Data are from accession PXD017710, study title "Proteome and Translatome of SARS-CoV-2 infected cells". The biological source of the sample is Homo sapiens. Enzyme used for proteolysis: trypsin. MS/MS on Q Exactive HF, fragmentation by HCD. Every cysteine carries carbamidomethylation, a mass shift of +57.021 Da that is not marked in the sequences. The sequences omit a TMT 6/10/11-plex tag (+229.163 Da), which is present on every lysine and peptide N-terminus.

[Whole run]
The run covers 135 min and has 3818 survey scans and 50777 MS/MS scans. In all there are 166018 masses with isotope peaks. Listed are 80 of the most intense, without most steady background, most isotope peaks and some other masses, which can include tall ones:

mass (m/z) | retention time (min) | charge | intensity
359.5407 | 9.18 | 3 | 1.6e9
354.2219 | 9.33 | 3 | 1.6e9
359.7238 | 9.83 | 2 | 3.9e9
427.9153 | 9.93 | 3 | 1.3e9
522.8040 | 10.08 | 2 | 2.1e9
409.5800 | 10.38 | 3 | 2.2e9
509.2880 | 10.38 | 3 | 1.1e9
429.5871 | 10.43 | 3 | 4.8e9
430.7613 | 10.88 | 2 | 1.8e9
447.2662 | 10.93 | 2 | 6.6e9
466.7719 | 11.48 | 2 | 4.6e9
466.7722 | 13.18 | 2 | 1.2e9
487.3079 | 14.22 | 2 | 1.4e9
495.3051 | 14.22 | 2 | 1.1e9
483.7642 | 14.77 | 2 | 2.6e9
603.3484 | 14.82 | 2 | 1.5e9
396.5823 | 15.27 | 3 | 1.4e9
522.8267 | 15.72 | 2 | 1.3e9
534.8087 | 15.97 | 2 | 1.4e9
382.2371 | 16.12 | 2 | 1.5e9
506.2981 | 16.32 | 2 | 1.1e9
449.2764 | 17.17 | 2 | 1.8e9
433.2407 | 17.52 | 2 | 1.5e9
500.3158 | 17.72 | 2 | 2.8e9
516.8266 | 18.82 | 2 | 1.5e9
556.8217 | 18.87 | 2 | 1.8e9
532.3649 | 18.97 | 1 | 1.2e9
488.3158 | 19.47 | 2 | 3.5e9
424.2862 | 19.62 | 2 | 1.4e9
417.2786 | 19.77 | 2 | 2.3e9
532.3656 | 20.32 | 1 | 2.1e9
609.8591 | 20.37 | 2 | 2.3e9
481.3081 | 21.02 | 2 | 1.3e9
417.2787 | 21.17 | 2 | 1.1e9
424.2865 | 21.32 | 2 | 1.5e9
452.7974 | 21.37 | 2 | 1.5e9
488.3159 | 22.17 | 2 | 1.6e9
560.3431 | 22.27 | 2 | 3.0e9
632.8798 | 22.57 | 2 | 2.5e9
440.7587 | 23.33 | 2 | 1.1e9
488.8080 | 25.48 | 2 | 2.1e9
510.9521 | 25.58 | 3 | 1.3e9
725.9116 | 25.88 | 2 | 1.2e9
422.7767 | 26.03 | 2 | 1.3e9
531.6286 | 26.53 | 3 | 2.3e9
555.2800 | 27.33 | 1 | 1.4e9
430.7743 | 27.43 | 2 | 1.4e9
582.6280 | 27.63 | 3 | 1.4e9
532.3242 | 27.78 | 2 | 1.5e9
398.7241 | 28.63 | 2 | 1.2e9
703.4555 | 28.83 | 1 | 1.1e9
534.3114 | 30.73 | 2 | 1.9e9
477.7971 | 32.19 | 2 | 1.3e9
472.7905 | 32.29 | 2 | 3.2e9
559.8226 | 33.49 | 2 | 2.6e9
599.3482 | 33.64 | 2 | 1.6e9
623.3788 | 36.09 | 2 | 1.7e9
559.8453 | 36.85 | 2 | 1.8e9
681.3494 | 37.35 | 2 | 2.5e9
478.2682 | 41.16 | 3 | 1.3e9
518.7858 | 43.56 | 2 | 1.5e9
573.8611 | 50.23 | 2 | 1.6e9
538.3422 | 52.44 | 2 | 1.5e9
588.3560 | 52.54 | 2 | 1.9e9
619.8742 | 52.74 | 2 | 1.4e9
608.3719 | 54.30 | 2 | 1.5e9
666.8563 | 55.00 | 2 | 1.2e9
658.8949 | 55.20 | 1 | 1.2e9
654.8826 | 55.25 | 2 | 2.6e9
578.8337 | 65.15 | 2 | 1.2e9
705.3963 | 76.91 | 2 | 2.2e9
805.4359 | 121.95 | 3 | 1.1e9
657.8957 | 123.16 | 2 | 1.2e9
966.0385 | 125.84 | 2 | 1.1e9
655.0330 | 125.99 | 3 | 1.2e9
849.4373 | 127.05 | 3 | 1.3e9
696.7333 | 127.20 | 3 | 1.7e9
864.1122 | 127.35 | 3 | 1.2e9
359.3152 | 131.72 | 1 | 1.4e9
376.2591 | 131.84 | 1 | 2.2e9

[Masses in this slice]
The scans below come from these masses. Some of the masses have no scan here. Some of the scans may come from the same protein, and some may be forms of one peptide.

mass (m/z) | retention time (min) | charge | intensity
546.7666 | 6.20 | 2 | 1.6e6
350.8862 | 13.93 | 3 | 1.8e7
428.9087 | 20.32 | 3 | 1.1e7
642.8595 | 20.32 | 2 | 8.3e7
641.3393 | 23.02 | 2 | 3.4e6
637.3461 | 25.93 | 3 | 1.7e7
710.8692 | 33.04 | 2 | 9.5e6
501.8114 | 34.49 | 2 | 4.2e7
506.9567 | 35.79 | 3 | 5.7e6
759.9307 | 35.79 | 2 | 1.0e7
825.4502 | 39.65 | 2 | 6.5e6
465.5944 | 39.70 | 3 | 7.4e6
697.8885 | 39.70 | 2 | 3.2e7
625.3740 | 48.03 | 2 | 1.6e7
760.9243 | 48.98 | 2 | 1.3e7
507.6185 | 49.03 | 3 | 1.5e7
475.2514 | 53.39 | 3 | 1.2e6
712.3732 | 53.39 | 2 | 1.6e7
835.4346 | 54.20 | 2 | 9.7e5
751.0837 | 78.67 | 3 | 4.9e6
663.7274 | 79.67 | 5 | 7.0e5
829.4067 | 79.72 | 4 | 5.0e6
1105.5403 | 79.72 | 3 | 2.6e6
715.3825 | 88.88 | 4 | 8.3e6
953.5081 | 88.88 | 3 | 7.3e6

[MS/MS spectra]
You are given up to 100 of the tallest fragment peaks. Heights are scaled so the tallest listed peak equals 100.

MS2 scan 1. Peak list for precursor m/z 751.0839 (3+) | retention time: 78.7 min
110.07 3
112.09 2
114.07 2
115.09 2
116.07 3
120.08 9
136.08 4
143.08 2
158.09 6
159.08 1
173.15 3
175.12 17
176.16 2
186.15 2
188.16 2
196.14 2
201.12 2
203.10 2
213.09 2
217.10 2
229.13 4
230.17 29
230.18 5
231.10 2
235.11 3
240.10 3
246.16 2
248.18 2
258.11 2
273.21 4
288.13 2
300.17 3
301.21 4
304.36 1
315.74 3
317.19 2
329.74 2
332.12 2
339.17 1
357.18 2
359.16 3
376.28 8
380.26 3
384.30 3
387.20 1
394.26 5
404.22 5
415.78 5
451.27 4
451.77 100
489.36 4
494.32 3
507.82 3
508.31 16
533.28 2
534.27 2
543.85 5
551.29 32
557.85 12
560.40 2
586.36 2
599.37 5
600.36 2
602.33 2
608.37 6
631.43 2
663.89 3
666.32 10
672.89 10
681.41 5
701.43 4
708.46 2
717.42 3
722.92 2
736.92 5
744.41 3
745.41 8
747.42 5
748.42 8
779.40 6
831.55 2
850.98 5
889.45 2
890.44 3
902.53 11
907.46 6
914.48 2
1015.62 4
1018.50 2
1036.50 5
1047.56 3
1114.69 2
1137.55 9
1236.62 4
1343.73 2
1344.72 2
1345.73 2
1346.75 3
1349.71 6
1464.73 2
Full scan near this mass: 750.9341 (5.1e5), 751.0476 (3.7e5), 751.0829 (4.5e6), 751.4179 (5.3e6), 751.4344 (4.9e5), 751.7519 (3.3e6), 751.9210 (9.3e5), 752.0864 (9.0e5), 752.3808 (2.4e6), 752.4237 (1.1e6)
Peaks accounted for:
R-17 immonium 112.09
internal-AA-28 115.09
F immonium 120.08
internal-AA 143.08
y1-17 158.09
internal-SA 159.08
y1 175.12
internal-VT 201.12
internal-TE-28 203.10
internal-TE-18 213.09
internal-FS-18 217.10
y2-17 229.13
intact tag 230.17
internal-TE 231.10
internal-FS 235.11
internal-EQ-18 240.10
y2 246.16
internal-EQ 258.11
a1 273.21
y3-17 300.17
b1 301.21
y3 317.19
b2^2+ 329.74
internal-QID 357.18
internal-TEQ 359.16
y4-17 387.20
b3^2+ 394.26
y4 404.22
b4^2+ 451.77
b5^2+ 508.31
y5-18 533.28
y5-17 534.27
y5 551.29
b6^2+ 557.85
b7-18^2+ 599.37
internal-KED 602.33
b7^2+ 608.37
b8-18^2+ 663.89
y6 666.32
b8^2+ 672.89
b9^2+ 736.92
parent-17^3+ 745.41
y7 779.40
b11^2+ 850.98
y8-18 889.45
y8-17 890.44
b4 902.53
y8 907.46
b5 1015.62
y9-18 1018.50
y9 1036.50
b6 1114.69
y10 1137.55
y11 1236.62
y12 1349.71
y13 1464.73
Putative peptide: AKEDIVTEQIDFSAAR
Estimated confidence: almost certain, 99%
Other contenders: -
Protein: PALM2-AKAP2 fusion protein (PALM2AKAP2, Q9Y2D5)

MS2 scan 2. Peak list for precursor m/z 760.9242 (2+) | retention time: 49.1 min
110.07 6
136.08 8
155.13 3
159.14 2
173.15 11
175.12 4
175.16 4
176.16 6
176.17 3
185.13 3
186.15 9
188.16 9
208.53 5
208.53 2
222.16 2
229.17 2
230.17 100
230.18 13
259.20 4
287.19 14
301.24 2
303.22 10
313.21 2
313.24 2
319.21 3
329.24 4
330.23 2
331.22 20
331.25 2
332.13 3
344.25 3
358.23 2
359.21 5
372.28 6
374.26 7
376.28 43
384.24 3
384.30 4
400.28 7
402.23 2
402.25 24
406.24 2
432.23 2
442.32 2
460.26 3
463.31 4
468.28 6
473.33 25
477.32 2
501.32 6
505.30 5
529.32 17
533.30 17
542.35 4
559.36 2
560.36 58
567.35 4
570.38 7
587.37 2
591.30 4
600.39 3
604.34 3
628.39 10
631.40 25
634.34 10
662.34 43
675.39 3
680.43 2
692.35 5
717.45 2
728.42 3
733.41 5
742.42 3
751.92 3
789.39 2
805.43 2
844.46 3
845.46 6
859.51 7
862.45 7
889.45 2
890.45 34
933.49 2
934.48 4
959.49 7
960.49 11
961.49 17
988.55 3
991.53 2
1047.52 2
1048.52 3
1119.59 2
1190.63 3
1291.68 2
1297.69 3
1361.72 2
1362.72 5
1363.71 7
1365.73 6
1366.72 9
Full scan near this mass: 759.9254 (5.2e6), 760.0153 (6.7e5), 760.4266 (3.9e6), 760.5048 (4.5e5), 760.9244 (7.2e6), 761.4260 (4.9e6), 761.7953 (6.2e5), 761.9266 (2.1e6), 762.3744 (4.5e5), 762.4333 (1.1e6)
Peaks accounted for:
intact tag 230.17
a1 303.22
b1 331.22
internal-AME 332.13
a2 374.26
y1 376.28
b2-18 384.24
b2 402.25
y2 463.31
a3 505.30
b3 533.30
y3-18 542.35
y3 560.36
y4 631.40
a4 634.34
b4 662.34
y5-18 742.42
parent-18^2+ 751.92
y6 859.51
a6 862.45
b6 890.45
a7 933.49
b7 961.49
y7 988.55
y8 1119.59
y9 1190.63
Putative peptide: TAMEVEAPSK
Estimated confidence: highly likely, 90%
Other contenders: -
Protein: Uncharacterized protein C11orf98 (C11orf98, E9PRG8)

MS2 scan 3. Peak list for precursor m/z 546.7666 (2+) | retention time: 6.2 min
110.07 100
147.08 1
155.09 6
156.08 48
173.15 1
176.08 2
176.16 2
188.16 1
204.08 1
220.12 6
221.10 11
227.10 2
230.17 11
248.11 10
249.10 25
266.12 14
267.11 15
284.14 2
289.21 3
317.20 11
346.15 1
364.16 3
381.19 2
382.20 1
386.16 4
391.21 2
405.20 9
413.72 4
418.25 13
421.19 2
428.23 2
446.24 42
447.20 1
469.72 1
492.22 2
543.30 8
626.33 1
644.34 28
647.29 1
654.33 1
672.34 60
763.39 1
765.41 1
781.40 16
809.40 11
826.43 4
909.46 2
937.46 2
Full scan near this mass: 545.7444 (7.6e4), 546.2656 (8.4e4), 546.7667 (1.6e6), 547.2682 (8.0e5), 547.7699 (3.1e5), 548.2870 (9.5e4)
Peaks accounted for:
H immonium 110.07
y1 156.08
internal-EP 227.10
intact tag 230.17
y2-18 266.12
y2-17 267.11
y2 284.14
a1 289.21
b1 317.20
internal-PEH-18 346.15
internal-PEH 364.16
b5^2+ 405.20
a2 418.25
y3 421.19
b2-18 428.23
b2 446.24
internal-PEHQ 492.22
b3 543.30
a4 644.34
y5 647.29
b4-18 654.33
b4 672.34
a5 781.40
b5 809.40
a6 909.46
b6 937.46
Putative peptide: SEPEHQH
Estimated confidence: almost certain, 99%
Other contenders: -
Protein: Lysophosphatidylserine lipase ABHD12 (ABHD12, Q8N2K0)

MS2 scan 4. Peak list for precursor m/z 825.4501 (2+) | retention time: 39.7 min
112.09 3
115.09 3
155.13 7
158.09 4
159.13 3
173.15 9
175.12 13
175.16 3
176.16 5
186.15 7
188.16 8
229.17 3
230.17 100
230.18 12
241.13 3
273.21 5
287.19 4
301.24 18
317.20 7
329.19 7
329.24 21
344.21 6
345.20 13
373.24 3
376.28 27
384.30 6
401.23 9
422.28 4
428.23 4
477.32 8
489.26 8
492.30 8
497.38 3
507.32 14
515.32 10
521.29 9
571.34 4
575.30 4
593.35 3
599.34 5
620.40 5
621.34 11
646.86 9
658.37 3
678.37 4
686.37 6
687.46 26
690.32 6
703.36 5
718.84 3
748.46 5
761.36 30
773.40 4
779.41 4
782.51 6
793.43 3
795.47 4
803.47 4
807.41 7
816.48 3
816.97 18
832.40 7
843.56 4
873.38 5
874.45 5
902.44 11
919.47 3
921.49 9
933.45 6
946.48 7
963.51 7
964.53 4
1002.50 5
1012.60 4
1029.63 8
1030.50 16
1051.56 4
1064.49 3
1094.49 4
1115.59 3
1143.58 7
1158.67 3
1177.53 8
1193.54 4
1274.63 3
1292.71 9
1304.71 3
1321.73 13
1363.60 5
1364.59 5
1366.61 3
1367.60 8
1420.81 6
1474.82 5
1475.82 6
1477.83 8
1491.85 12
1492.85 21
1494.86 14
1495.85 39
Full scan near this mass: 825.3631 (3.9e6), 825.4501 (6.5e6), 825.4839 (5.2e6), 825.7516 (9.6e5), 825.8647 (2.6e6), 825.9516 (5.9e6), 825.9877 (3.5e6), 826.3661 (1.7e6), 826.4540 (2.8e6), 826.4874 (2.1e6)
Peaks accounted for:
intact tag 230.17
b1 287.19
b2 344.21
a3 373.24
y1 376.28
b3 401.23
y2 507.32
a5 571.34
b5 599.34
y3 620.40
a6 658.37
b6 686.37
y4 748.46
b7 773.40
a8 874.45
b8 902.44
y6 964.53
a9 1002.50
b9 1030.50
y7 1051.56
a10 1115.59
b10 1143.58
b11 1274.63
Putative peptide: GGGPTSSEQIMK
Estimated confidence: almost certain, 99%
Other contenders: -
Protein: Apoptosis regulator BAX (BAX, Q07812)
Likely co-fragmented peptide: VYEGERPLTK [z=2] - y2 477.32, b2 492.30, b3 621.34, b4 678.37, y4 687.46, b5 807.41, y5 843.56, b6 963.51, y7 1029.63, y8 1158.67, y9 1321.73

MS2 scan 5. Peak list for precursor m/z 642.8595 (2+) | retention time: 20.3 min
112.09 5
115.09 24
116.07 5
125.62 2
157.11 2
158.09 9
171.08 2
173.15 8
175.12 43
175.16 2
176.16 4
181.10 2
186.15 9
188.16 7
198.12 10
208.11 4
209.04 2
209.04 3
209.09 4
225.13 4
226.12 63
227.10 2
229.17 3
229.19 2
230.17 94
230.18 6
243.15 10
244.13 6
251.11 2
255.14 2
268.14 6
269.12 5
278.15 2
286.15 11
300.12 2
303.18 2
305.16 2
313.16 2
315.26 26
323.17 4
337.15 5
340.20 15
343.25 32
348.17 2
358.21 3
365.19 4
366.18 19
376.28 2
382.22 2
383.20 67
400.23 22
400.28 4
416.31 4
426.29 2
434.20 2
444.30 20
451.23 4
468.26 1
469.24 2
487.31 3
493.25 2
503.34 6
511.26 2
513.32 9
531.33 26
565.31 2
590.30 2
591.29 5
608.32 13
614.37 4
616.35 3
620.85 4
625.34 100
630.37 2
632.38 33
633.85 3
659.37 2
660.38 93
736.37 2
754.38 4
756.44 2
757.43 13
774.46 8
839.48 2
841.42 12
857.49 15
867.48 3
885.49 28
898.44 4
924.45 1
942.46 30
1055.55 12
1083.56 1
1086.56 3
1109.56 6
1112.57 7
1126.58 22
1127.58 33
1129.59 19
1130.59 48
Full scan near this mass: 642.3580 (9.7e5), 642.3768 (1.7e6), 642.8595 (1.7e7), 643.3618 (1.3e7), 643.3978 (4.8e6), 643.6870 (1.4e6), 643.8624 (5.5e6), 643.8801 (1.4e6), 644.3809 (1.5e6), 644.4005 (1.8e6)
Peaks accounted for:
R-17 immonium 112.09
y1-18 157.11
y1-17 158.09
y1 175.12
internal-PQ-28 198.12
internal-EP-18 209.09
internal-PQ 226.12
internal-EP 227.10
intact tag 230.17
y2-17 286.15
y2 303.18
a1 315.26
internal-PQP 323.17
b1 343.25
y3-18 382.22
y3-17 383.20
y3 400.23
a2 416.31
b2-18 426.29
b2 444.30
internal-PQPQ 451.23
a3 503.34
y4-17 511.26
b3-18 513.32
b3 531.33
y5-17 608.32
y5 625.34
a4 632.38
parent-18^2+ 633.85
b4 660.38
y6-18 736.37
y6 754.38
b5 757.43
y7 841.42
a6 857.49
b6-18 867.48
b6 885.49
y8-18 924.45
y8 942.46
Putative peptide: LTSEPQPQR
Estimated confidence: almost certain, 99%
Other contenders: -
Protein: Ras-related protein Rab-14 (RAB14, P61106)

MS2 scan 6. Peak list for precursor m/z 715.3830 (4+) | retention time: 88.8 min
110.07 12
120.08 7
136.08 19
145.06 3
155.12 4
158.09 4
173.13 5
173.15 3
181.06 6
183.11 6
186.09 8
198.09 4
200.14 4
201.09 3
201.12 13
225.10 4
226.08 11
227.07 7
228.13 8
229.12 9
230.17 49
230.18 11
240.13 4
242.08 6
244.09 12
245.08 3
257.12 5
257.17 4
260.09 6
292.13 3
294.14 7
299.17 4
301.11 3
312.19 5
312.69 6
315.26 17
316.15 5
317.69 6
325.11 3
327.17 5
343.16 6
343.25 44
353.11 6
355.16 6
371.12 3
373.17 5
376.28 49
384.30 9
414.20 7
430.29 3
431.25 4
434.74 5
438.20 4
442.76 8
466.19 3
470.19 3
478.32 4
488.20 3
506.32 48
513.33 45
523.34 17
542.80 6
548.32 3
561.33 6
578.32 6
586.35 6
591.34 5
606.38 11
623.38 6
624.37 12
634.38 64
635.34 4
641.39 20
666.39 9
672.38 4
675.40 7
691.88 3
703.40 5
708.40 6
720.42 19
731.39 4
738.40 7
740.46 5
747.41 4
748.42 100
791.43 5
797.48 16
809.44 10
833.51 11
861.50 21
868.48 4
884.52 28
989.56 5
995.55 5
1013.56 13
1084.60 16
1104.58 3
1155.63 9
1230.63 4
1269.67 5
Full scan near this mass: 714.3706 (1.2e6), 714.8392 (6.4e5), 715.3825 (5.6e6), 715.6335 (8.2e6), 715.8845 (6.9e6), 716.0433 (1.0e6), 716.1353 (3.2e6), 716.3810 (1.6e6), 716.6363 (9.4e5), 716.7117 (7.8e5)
Peaks accounted for:
H immonium 110.07
Y immonium 136.08
internal-GS 145.06
internal-NA-28 158.09
internal-SL-28 173.13
internal-SL-18 183.11
internal-NA 186.09
internal-NI-28 200.14
internal-AE 201.09
internal-SL 201.12
internal-NI 228.13
internal-LD 229.12
intact tag 230.17
internal-DGS-18 242.08
internal-QD 244.09
internal-NAA 257.12
y2^2+ 257.17
internal-DGS 260.09
internal-YQ 292.13
internal-LNA 299.17
internal-QDG 301.11
y3-17^2+ 312.69
a1 315.26
internal-SLD 316.15
internal-DLN 343.16
b1 343.25
internal-DGSL 373.17
y1 376.28
internal-IQDG 414.20
y6^2+ 442.76
a2 478.32
b2 506.32
y2 513.33
y8^2+ 542.80
y9^2+ 578.32
a3 606.38
y3-18 623.38
y3-17 624.37
b3 634.38
y10^2+ 635.34
y3 641.39
y11^2+ 691.88
a4 720.42
b4-17 731.39
y4 740.46
b4 748.42
y5 797.48
a5 833.51
b5 861.50
y6 884.52
b6 989.56
y7-18 995.55
y7 1013.56
y8 1084.60
b7 1104.58
y9 1155.63
b9-18 1230.63
y10 1269.67
Putative peptide: IYQNIQDGSLDLNAAESGVQHK
Estimated confidence: almost certain, 99%
Other contenders: -
Protein: Ras-related protein Rab-14 (RAB14, P61106)

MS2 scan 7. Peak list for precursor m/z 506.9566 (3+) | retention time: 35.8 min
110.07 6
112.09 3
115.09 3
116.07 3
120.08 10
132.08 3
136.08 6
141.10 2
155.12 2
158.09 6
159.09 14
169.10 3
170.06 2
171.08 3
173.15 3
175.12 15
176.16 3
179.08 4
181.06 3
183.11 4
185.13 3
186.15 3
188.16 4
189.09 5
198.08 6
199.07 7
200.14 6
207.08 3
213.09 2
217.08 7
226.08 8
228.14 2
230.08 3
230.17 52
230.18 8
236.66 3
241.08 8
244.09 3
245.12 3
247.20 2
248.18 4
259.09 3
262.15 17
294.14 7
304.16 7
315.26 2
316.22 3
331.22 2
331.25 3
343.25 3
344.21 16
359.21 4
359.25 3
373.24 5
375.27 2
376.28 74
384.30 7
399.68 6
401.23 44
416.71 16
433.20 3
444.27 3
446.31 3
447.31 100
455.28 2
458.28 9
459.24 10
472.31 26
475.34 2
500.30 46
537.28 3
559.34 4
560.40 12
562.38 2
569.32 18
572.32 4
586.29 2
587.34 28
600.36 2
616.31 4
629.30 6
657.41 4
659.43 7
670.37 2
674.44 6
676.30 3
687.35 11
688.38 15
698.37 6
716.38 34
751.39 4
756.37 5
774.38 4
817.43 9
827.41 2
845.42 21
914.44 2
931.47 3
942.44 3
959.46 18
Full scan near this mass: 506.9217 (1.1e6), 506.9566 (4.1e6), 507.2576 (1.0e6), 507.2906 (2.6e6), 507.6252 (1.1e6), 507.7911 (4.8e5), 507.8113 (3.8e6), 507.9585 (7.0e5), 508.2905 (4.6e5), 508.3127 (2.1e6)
Peaks accounted for:
internal-LA 185.13
internal-SE-28 189.09
internal-SE-18 199.07
internal-SE 217.08
internal-EN-18 226.08
intact tag 230.17
internal-EE-18 241.08
internal-EN 244.09
internal-EE 259.09
a1 316.22
b1 344.21
y1-17 359.25
a2 373.24
y1 376.28
b2 401.23
y2 447.31
a3 472.31
b3 500.30
a4 559.34
y3 560.40
b4-18 569.32
b4 587.34
y4-17 657.41
y4 674.44
a5 688.38
b5-18 698.37
b5 716.38
a6 817.43
b6-18 827.41
b6 845.42
a7 931.47
b7-17 942.44
b7 959.46
Putative peptide: NGVSEENLAK
Estimated confidence: almost certain, 99%
Other contenders: -
Protein: Syntaxin-binding protein 2 (STXBP2, Q15833)

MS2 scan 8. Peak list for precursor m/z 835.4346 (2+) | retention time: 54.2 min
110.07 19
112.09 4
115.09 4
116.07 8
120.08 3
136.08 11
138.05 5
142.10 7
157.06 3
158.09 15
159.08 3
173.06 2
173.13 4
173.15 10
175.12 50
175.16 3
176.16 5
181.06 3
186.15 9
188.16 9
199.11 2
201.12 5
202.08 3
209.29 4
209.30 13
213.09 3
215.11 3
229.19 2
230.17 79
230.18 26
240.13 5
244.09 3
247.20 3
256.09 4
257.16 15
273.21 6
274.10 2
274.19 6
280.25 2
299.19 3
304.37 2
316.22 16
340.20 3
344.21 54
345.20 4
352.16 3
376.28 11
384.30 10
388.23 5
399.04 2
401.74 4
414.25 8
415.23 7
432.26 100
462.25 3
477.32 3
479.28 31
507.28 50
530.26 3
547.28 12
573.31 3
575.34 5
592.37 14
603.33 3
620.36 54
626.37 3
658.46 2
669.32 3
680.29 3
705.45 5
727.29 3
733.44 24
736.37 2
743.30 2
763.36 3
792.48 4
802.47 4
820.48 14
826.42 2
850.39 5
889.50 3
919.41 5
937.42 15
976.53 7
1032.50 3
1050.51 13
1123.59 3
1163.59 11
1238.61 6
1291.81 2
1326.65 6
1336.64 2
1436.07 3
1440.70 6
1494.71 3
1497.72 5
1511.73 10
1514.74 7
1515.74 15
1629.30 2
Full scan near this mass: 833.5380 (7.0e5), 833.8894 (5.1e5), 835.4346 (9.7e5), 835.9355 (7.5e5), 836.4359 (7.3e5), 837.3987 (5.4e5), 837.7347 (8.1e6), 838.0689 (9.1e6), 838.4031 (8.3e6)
Peaks accounted for:
R-17 immonium 112.09
Y immonium 136.08
y1-17 158.09
internal-GT 159.08
internal-DG 173.06
internal-LS-28 173.13
y1 175.12
internal-LS 201.12
intact tag 230.17
internal-DGT-18 256.09
y2-17 257.16
internal-DGT 274.10
y2 274.19
a1 316.22
b1 344.21
y4-18 414.25
y4-17 415.23
y4 432.26
a2 479.28
b2 507.28
y5-17 530.26
y5 547.28
a3 592.37
b3-17 603.33
b3 620.36
a4 705.45
b4 733.44
y7 763.36
a5 792.48
b5-18 802.47
b5 820.48
parent-18^2+ 826.42
y8 850.39
b6-18 889.50
y9-18 919.41
y9 937.42
b7-18 976.53
y10-18 1032.50
y10 1050.51
b8 1123.59
y11 1163.59
b9 1238.61
y12 1326.65
Putative peptide: NYLLSSSEDGTVR
Estimated confidence: almost certain, 99%
Other contenders: -
Protein: Transcription initiation factor TFIID subunit 5 (TAF5, Q15542)

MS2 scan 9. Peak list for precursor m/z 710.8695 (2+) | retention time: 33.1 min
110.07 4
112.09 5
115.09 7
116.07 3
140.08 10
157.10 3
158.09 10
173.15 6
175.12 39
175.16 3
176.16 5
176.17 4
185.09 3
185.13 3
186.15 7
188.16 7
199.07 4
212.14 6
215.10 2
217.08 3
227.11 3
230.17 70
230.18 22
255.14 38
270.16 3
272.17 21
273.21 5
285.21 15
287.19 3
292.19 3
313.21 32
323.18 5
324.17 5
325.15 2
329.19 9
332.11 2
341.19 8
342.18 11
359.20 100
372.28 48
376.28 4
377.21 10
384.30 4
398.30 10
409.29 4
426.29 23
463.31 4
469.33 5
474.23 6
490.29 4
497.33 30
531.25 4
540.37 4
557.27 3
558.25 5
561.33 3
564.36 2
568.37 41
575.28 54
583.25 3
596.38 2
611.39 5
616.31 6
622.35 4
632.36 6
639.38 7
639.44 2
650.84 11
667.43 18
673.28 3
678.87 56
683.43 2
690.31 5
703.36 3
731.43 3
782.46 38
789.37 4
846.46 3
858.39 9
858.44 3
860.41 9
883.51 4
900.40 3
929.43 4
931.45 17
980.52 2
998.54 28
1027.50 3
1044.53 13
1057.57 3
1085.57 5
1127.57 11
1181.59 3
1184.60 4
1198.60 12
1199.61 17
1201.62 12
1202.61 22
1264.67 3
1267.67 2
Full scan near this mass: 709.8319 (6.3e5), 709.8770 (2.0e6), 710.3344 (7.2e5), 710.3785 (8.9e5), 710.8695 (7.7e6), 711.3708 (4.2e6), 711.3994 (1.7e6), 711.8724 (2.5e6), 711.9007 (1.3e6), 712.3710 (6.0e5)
Peaks accounted for:
R-17 immonium 112.09
y1-17 158.09
y1 175.12
intact tag 230.17
y2-17 255.14
y2 272.17
internal-DTD 332.11
y3-18 341.19
y3-17 342.18
y3 359.20
b1 377.21
b2-64 426.29
y4 474.23
b2 490.29
b3-64 497.33
y5-18 557.27
y5-17 558.25
b3 561.33
b4-64 568.37
y5 575.28
b4 632.36
b5-64 667.43
y6-17 673.28
parent-64^2+ 678.87
y6 690.31
b5 731.43
b6-64 782.46
y7 789.37
b6 846.46
y8 860.41
b7-64 883.51
y9 931.45
b8-64 998.54
y10-17 1027.50
y10 1044.53
b9-64 1085.57
Putative peptide: M[+15.9949]IAAVDTDSPR
Estimated confidence: almost certain, 99%
Other contenders: -
Protein: Apoptosis regulator BAX (BAX, Q07812)

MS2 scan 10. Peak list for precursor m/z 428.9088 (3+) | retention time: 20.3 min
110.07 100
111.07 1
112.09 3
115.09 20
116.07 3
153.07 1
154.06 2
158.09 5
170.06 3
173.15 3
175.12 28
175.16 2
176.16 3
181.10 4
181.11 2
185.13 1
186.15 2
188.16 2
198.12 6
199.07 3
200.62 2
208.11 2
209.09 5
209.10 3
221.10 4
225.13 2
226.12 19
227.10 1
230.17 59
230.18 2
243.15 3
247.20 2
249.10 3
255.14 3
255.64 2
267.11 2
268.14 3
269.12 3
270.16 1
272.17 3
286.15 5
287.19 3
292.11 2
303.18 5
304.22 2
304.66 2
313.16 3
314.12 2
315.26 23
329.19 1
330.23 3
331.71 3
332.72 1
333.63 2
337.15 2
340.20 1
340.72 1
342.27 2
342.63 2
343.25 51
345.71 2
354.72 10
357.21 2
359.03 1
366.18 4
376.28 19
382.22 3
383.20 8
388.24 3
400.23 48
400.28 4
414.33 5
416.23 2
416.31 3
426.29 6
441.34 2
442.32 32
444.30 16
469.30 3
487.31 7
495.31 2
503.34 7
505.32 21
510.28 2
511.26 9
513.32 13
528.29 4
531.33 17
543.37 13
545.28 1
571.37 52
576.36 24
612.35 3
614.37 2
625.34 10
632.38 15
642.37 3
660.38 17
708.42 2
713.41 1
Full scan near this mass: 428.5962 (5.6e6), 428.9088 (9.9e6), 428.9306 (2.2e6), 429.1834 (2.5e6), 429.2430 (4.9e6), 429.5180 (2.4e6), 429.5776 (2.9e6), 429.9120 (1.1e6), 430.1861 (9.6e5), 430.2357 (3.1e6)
The same neutral mass as scan 5, in a different charge state and at about the same time. The peaks in common include scan 5's b1, b2, b3, b4, y1, y2, y3 and y5.
Peaks accounted for:
R-17 immonium 112.09
y1-17 158.09
y1 175.12
y3^2+ 200.62
intact tag 230.17
y2-17 286.15
y2 303.18
y5-17^2+ 304.66
a1 315.26
b1 343.25
y3-18 382.22
y3-17 383.20
y3 400.23
a2 416.31
b2-18 426.29
b2 444.30
a3 503.34
y4-18 510.28
y4-17 511.26
b3-18 513.32
y4 528.29
b3 531.33
y5 625.34
a4 632.38
b4-18 642.37
b4 660.38
Putative peptide: LTSEPQPQR
Estimated confidence: almost certain, 99%
Other contenders: -
Protein: Ras-related protein Rab-14 (RAB14, P61106)
Likely co-fragmented peptide: IVEHAEK [z=3] - y1 376.28, b2 442.32, y2 505.32, b3 571.37, y3 576.36, b4 708.42, y4 713.41

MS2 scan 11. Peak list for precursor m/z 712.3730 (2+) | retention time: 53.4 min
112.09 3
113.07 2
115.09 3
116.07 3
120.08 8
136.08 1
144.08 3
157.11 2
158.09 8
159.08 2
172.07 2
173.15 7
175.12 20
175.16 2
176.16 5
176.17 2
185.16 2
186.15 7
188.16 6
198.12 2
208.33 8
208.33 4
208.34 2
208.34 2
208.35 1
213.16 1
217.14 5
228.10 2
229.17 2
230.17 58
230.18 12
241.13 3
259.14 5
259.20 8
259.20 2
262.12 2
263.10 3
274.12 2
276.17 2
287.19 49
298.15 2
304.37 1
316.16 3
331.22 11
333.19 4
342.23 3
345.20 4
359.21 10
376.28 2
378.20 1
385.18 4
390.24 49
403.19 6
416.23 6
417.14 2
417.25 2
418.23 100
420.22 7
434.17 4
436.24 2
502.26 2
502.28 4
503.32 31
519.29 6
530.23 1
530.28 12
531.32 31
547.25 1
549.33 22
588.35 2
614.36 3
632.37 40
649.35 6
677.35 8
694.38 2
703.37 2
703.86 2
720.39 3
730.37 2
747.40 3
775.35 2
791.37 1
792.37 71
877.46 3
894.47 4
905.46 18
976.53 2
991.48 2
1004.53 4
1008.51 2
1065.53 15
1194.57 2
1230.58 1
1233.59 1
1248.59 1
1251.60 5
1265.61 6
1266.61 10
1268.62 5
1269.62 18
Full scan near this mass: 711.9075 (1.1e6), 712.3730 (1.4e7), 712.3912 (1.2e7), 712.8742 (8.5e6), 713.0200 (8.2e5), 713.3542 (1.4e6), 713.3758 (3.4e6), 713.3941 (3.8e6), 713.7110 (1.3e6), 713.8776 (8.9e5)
Peaks accounted for:
R-17 immonium 112.09
F immonium 120.08
y1-18 157.11
y1-17 158.09
y1 175.12
intact tag 230.17
y2-17 259.14
y2 276.17
y3-17 316.16
a1 331.22
y3 333.19
b1 359.21
y4-17 403.19
b2 416.23
y4 420.22
internal-GNFD 434.17
y5-17 502.26
a3 502.28
y5 519.29
b3 530.28
y6-18 614.36
y6 632.37
a4 649.35
b4 677.35
parent-18^2+ 703.37
parent-17^2+ 703.86
y7-17 730.37
y7 747.40
b5-17 775.35
b5 792.37
a6 877.46
y8 894.47
b6 905.46
a7 976.53
y9-17 991.48
b7 1004.53
y9 1008.51
y10 1065.53
Putative peptide: EGNFDIVSGTR
Estimated confidence: almost certain, 99%
Other contenders: -
Protein: Dolichol-phosphate mannosyltransferase subunit 1 (DPM1, O60762)

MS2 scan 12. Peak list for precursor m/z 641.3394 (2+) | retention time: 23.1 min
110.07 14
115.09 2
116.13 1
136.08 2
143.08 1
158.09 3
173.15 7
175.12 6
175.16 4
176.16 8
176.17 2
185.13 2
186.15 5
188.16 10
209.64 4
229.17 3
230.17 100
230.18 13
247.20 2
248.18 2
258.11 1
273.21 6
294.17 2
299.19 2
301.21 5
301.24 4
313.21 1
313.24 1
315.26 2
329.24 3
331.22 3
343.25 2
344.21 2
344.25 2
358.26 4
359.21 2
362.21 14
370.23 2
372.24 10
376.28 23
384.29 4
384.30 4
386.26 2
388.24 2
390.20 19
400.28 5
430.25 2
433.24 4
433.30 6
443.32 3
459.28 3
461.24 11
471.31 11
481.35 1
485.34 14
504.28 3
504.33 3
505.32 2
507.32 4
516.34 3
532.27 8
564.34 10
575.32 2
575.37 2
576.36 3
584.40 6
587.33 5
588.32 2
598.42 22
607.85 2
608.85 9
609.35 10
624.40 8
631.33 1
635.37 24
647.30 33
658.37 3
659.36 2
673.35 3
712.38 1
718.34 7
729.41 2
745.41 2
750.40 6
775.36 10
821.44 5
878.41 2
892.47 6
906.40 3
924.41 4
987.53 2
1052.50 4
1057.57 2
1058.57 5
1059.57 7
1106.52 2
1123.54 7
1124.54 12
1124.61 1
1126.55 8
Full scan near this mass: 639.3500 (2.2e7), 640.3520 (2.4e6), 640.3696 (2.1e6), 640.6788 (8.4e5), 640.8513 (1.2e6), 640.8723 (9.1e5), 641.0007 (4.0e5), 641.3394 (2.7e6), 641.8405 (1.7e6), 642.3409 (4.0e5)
Peaks accounted for:
intact tag 230.17
internal-AAD 258.11
y1-18 358.26
a1 362.21
y1 376.28
b1 390.20
a2 433.24
b2 461.24
a3 504.28
y2 507.32
b3 532.27
y3 564.34
y4 635.37
b4 647.30
b5 718.34
y5 750.40
b6 775.36
y6 821.44
a7 878.41
y7 892.47
b7 906.40
Putative peptide: CAADAGMK
Estimated confidence: almost certain, 99%
Other contenders: -
Protein: Lysophosphatidylserine lipase ABHD12 (ABHD12, Q8N2K0)

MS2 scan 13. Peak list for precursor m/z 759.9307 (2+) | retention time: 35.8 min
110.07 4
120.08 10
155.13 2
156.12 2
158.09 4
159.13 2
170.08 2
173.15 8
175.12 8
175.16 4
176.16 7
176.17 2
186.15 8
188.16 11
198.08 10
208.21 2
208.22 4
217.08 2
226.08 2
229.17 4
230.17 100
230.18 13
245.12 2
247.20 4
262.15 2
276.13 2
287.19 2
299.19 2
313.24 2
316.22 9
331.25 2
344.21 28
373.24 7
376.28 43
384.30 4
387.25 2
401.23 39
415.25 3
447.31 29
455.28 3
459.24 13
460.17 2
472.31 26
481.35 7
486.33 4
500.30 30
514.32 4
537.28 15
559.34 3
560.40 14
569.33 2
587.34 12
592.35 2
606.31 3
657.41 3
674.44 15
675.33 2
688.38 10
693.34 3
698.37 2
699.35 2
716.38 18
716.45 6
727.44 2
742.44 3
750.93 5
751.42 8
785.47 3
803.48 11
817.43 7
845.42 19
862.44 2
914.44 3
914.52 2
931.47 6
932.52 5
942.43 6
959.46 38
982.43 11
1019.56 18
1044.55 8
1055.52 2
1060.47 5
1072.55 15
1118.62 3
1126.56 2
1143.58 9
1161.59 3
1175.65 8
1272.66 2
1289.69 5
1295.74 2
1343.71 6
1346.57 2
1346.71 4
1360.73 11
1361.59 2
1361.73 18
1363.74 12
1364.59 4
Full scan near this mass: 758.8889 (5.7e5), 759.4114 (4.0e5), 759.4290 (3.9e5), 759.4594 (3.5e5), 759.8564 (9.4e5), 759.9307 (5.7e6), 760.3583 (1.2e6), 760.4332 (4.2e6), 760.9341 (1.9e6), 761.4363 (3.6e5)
Same neutral mass as scan 7, in a different charge state and at about the same time. Recurring here: that scan's b4, b5, b6, b7, y1, y2, y3 and y4.
Peaks accounted for:
internal-SE 217.08
intact tag 230.17
a1 316.22
b1 344.21
a2 373.24
y1 376.28
b2 401.23
y2 447.31
internal-SEEN 460.17
a3 472.31
b3 500.30
a4 559.34
y3 560.40
b4-18 569.33
b4 587.34
y4-17 657.41
y4 674.44
a5 688.38
b5-18 698.37
b5-17 699.35
b5 716.38
parent-18^2+ 750.93
parent-17^2+ 751.42
y5-18 785.47
y5 803.48
a6 817.43
b6 845.42
y6-18 914.52
a7 931.47
y6 932.52
b7-17 942.43
b7 959.46
y7 1019.56
a8 1044.55
b8-17 1055.52
b8 1072.55
y8 1118.62
b9-17 1126.56
b9 1143.58
y9 1175.65
Putative peptide: NGVSEENLAK
Estimated confidence: almost certain, 99%
Other contenders: -
Protein: Syntaxin-binding protein 2 (STXBP2, Q15833)

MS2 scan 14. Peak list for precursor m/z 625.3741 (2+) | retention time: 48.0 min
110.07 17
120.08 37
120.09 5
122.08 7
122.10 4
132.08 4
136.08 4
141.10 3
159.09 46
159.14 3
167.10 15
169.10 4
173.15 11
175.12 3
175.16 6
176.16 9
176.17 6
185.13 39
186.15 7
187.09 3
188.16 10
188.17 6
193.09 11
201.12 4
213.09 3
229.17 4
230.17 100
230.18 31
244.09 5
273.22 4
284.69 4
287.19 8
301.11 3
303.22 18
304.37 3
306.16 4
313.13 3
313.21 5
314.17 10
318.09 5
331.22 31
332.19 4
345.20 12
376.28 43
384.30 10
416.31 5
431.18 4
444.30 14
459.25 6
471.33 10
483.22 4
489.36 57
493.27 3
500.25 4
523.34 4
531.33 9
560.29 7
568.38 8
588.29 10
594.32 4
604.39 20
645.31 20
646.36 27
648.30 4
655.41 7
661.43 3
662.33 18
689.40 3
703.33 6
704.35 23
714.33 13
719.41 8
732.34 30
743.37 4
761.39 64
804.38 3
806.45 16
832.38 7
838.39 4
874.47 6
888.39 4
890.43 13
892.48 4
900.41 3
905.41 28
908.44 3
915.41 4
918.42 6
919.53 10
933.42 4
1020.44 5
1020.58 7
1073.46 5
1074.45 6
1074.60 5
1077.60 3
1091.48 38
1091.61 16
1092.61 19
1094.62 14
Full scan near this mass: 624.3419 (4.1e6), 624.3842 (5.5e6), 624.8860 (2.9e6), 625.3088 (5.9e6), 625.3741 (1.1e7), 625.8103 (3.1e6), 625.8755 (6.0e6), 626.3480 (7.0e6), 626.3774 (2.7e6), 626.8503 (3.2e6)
Peaks accounted for:
intact tag 230.17
a1 303.22
internal-SDD 318.09
b1 331.22
y1 376.28
a2 416.31
internal-LSDD 431.18
b2 444.30
y2 489.36
b3 531.33
y3 604.39
b4 646.36
y4 719.41
b5-18 743.37
b5 761.39
y5 806.45
b6 874.47
y6 919.53
Putative peptide: TLSDDIK
Estimated confidence: almost certain, 99%
Other contenders: -
Protein: Arginyl-tRNA--protein transferase 1 (ATE1, O95260)

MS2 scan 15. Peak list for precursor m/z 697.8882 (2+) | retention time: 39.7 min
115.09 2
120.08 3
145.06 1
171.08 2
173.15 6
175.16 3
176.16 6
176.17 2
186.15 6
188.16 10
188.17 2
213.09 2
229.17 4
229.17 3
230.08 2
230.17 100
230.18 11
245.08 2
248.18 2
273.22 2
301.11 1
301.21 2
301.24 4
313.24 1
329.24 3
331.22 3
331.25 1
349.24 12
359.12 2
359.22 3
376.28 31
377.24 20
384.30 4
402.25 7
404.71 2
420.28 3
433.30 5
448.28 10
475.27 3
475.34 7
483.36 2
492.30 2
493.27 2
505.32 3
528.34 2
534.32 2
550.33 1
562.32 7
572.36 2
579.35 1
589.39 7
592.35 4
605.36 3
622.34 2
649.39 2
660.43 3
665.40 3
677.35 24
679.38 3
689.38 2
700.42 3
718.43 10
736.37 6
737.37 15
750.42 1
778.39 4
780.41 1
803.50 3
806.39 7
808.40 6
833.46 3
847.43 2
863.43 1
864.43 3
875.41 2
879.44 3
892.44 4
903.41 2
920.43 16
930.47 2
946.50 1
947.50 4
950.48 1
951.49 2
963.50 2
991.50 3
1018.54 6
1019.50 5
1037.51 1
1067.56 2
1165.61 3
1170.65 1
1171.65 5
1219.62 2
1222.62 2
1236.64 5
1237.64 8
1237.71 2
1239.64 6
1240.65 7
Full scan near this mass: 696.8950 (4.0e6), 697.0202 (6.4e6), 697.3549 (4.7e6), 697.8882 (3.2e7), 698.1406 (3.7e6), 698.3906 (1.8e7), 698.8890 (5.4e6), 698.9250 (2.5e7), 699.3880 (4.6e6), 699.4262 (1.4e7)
Peaks accounted for:
F immonium 120.08
intact tag 230.17
internal-AND 301.11
a1 349.24
internal-NDE 359.12
y1 376.28
b1 377.24
a2 420.28
b2 448.28
y2 475.34
a3 534.32
b3 562.32
y3-17 572.36
y3 589.39
b4 677.35
parent-17^2+ 689.38
y4-18 700.42
y4 718.43
a5 778.39
b5 806.39
y5 833.46
a6 892.44
b6-17 903.41
b6 920.43
y6-17 930.47
y6 947.50
a7 991.50
y7 1018.54
b7 1019.50
Putative peptide: FANDENVK
Estimated confidence: almost certain, 99%
Other contenders: -
Protein: Lysophosphatidylserine lipase ABHD12 (ABHD12, Q8N2K0)

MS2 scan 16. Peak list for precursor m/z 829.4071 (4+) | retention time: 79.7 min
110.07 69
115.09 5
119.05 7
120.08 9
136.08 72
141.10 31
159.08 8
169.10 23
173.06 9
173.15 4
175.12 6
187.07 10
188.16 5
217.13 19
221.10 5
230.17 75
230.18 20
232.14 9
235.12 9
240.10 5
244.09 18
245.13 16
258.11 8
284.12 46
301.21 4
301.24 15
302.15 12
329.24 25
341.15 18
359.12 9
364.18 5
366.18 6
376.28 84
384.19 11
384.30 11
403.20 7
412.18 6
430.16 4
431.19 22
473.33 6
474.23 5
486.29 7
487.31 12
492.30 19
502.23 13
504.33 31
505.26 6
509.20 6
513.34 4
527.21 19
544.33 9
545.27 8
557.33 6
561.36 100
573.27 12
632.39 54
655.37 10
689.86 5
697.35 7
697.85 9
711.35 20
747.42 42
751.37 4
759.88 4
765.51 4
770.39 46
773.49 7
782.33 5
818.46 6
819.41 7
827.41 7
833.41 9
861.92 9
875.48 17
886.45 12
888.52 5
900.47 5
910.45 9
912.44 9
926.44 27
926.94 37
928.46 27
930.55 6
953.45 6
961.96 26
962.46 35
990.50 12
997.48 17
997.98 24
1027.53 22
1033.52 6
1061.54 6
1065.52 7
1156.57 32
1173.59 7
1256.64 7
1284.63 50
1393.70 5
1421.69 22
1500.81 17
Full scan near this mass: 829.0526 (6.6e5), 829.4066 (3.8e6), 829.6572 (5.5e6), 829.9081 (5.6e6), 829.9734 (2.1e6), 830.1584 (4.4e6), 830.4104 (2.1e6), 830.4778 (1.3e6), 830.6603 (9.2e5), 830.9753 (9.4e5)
Peaks accounted for:
H immonium 110.07
F immonium 120.08
Y immonium 136.08
internal-PA-28 141.10
internal-GT 159.08
internal-PA 169.10
internal-DG 173.06
internal-GE 187.07
internal-PF-28 217.13
intact tag 230.17
internal-HP 235.12
internal-EQ-18 240.10
internal-ADG 244.09
internal-PF 245.13
internal-EQ 258.11
internal-PAD 284.12
a1 301.24
internal-PFG 302.15
b1 329.24
internal-PADG 341.15
internal-DGAD 359.12
y1 376.28
internal-AAYP 403.20
internal-PADGA 412.18
internal-PFGE 431.19
y2-17 487.31
b2 492.30
internal-PFGEA 502.23
y2 504.33
internal-PADGAD 527.21
y3-17 544.33
y3 561.36
internal-PFGEAA 573.27
y4 632.39
b3 655.37
b10^2+ 711.35
y5 747.42
b11^2+ 759.88
b4 770.39
y6 818.46
b5 827.41
b12^2+ 833.41
b13^2+ 861.92
y7 875.48
a6 900.47
b6-18 910.45
b14^2+ 926.44
b14^2+ 13C 926.94
b6 928.46
b15-17^2+ 953.45
b15^2+ 961.96
b15^2+ 13C 962.46
y8 990.50
b16^2+ 997.48
b16^2+ 13C 997.98
b7 1027.53
y9 1061.54
b8 1156.57
a9 1256.64
b9 1284.63
a10 1393.70
b10 1421.69
Putative peptide: VYYDGTVEQHPFGEAAYPADGADAGQK
Estimated confidence: almost certain, 99%
Other contenders: -
Protein: UPF0669 protein C6orf120 (C6orf120, Q7Z4R8)

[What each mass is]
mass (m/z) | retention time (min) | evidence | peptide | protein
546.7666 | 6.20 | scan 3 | SEPEHQH | ABHD12
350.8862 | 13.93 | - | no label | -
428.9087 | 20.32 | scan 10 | LTSEPQPQR | RAB14
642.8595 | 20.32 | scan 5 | LTSEPQPQR | RAB14
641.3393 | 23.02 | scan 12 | CAADAGMK | ABHD12
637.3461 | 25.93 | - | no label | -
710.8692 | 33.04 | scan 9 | M[+15.9949]IAAVDTDSPR | BAX
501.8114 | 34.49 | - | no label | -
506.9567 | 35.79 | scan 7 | NGVSEENLAK | STXBP2
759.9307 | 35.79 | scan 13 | NGVSEENLAK | STXBP2
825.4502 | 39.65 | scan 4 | GGGPTSSEQIMK | BAX
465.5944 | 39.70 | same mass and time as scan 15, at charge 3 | FANDENVK | ABHD12
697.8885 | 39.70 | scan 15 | FANDENVK | ABHD12
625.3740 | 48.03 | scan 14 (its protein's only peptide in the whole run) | TLSDDIK | ATE1 (rests on one peptide)
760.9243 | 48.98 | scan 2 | TAMEVEAPSK | C11orf98
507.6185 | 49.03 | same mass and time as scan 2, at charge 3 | TAMEVEAPSK | C11orf98
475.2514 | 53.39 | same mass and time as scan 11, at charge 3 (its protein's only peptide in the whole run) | EGNFDIVSGTR | DPM1 (rests on one peptide)
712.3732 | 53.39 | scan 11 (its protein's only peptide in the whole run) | EGNFDIVSGTR | DPM1 (rests on one peptide)
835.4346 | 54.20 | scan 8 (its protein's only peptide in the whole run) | NYLLSSSEDGTVR | TAF5 (rests on one peptide)
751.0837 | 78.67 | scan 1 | AKEDIVTEQIDFSAAR | PALM2AKAP2
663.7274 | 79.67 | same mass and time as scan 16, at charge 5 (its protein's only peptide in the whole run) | VYYDGTVEQHPFGEAAYPADGADAGQK | C6orf120 (rests on one peptide)
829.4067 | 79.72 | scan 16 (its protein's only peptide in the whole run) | VYYDGTVEQHPFGEAAYPADGADAGQK | C6orf120 (rests on one peptide)
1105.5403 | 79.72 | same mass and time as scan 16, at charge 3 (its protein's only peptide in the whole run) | VYYDGTVEQHPFGEAAYPADGADAGQK | C6orf120 (rests on one peptide)
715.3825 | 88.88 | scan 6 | IYQNIQDGSLDLNAAESGVQHK | RAB14
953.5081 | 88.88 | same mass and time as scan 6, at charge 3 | IYQNIQDGSLDLNAAESGVQHK | RAB14

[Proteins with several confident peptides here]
- Scans 3, 12 and 15: 3 peptides of Lysophosphatidylserine lipase ABHD12 (ABHD12, Q8N2K0). These scans cover residues 52-59, 312-319 and 392-398 of its 398 residues.
- Scans 4 and 9: 2 peptides of Apoptosis regulator BAX (BAX, Q07812). These scans cover residues 10-21 and 79-89 of its 192 residues.
- Scans 5, 6 and 10: 2 peptides of Ras-related protein Rab-14 (RAB14, P61106). These scans cover residues 172-193 and 202-210 of its 215 residues.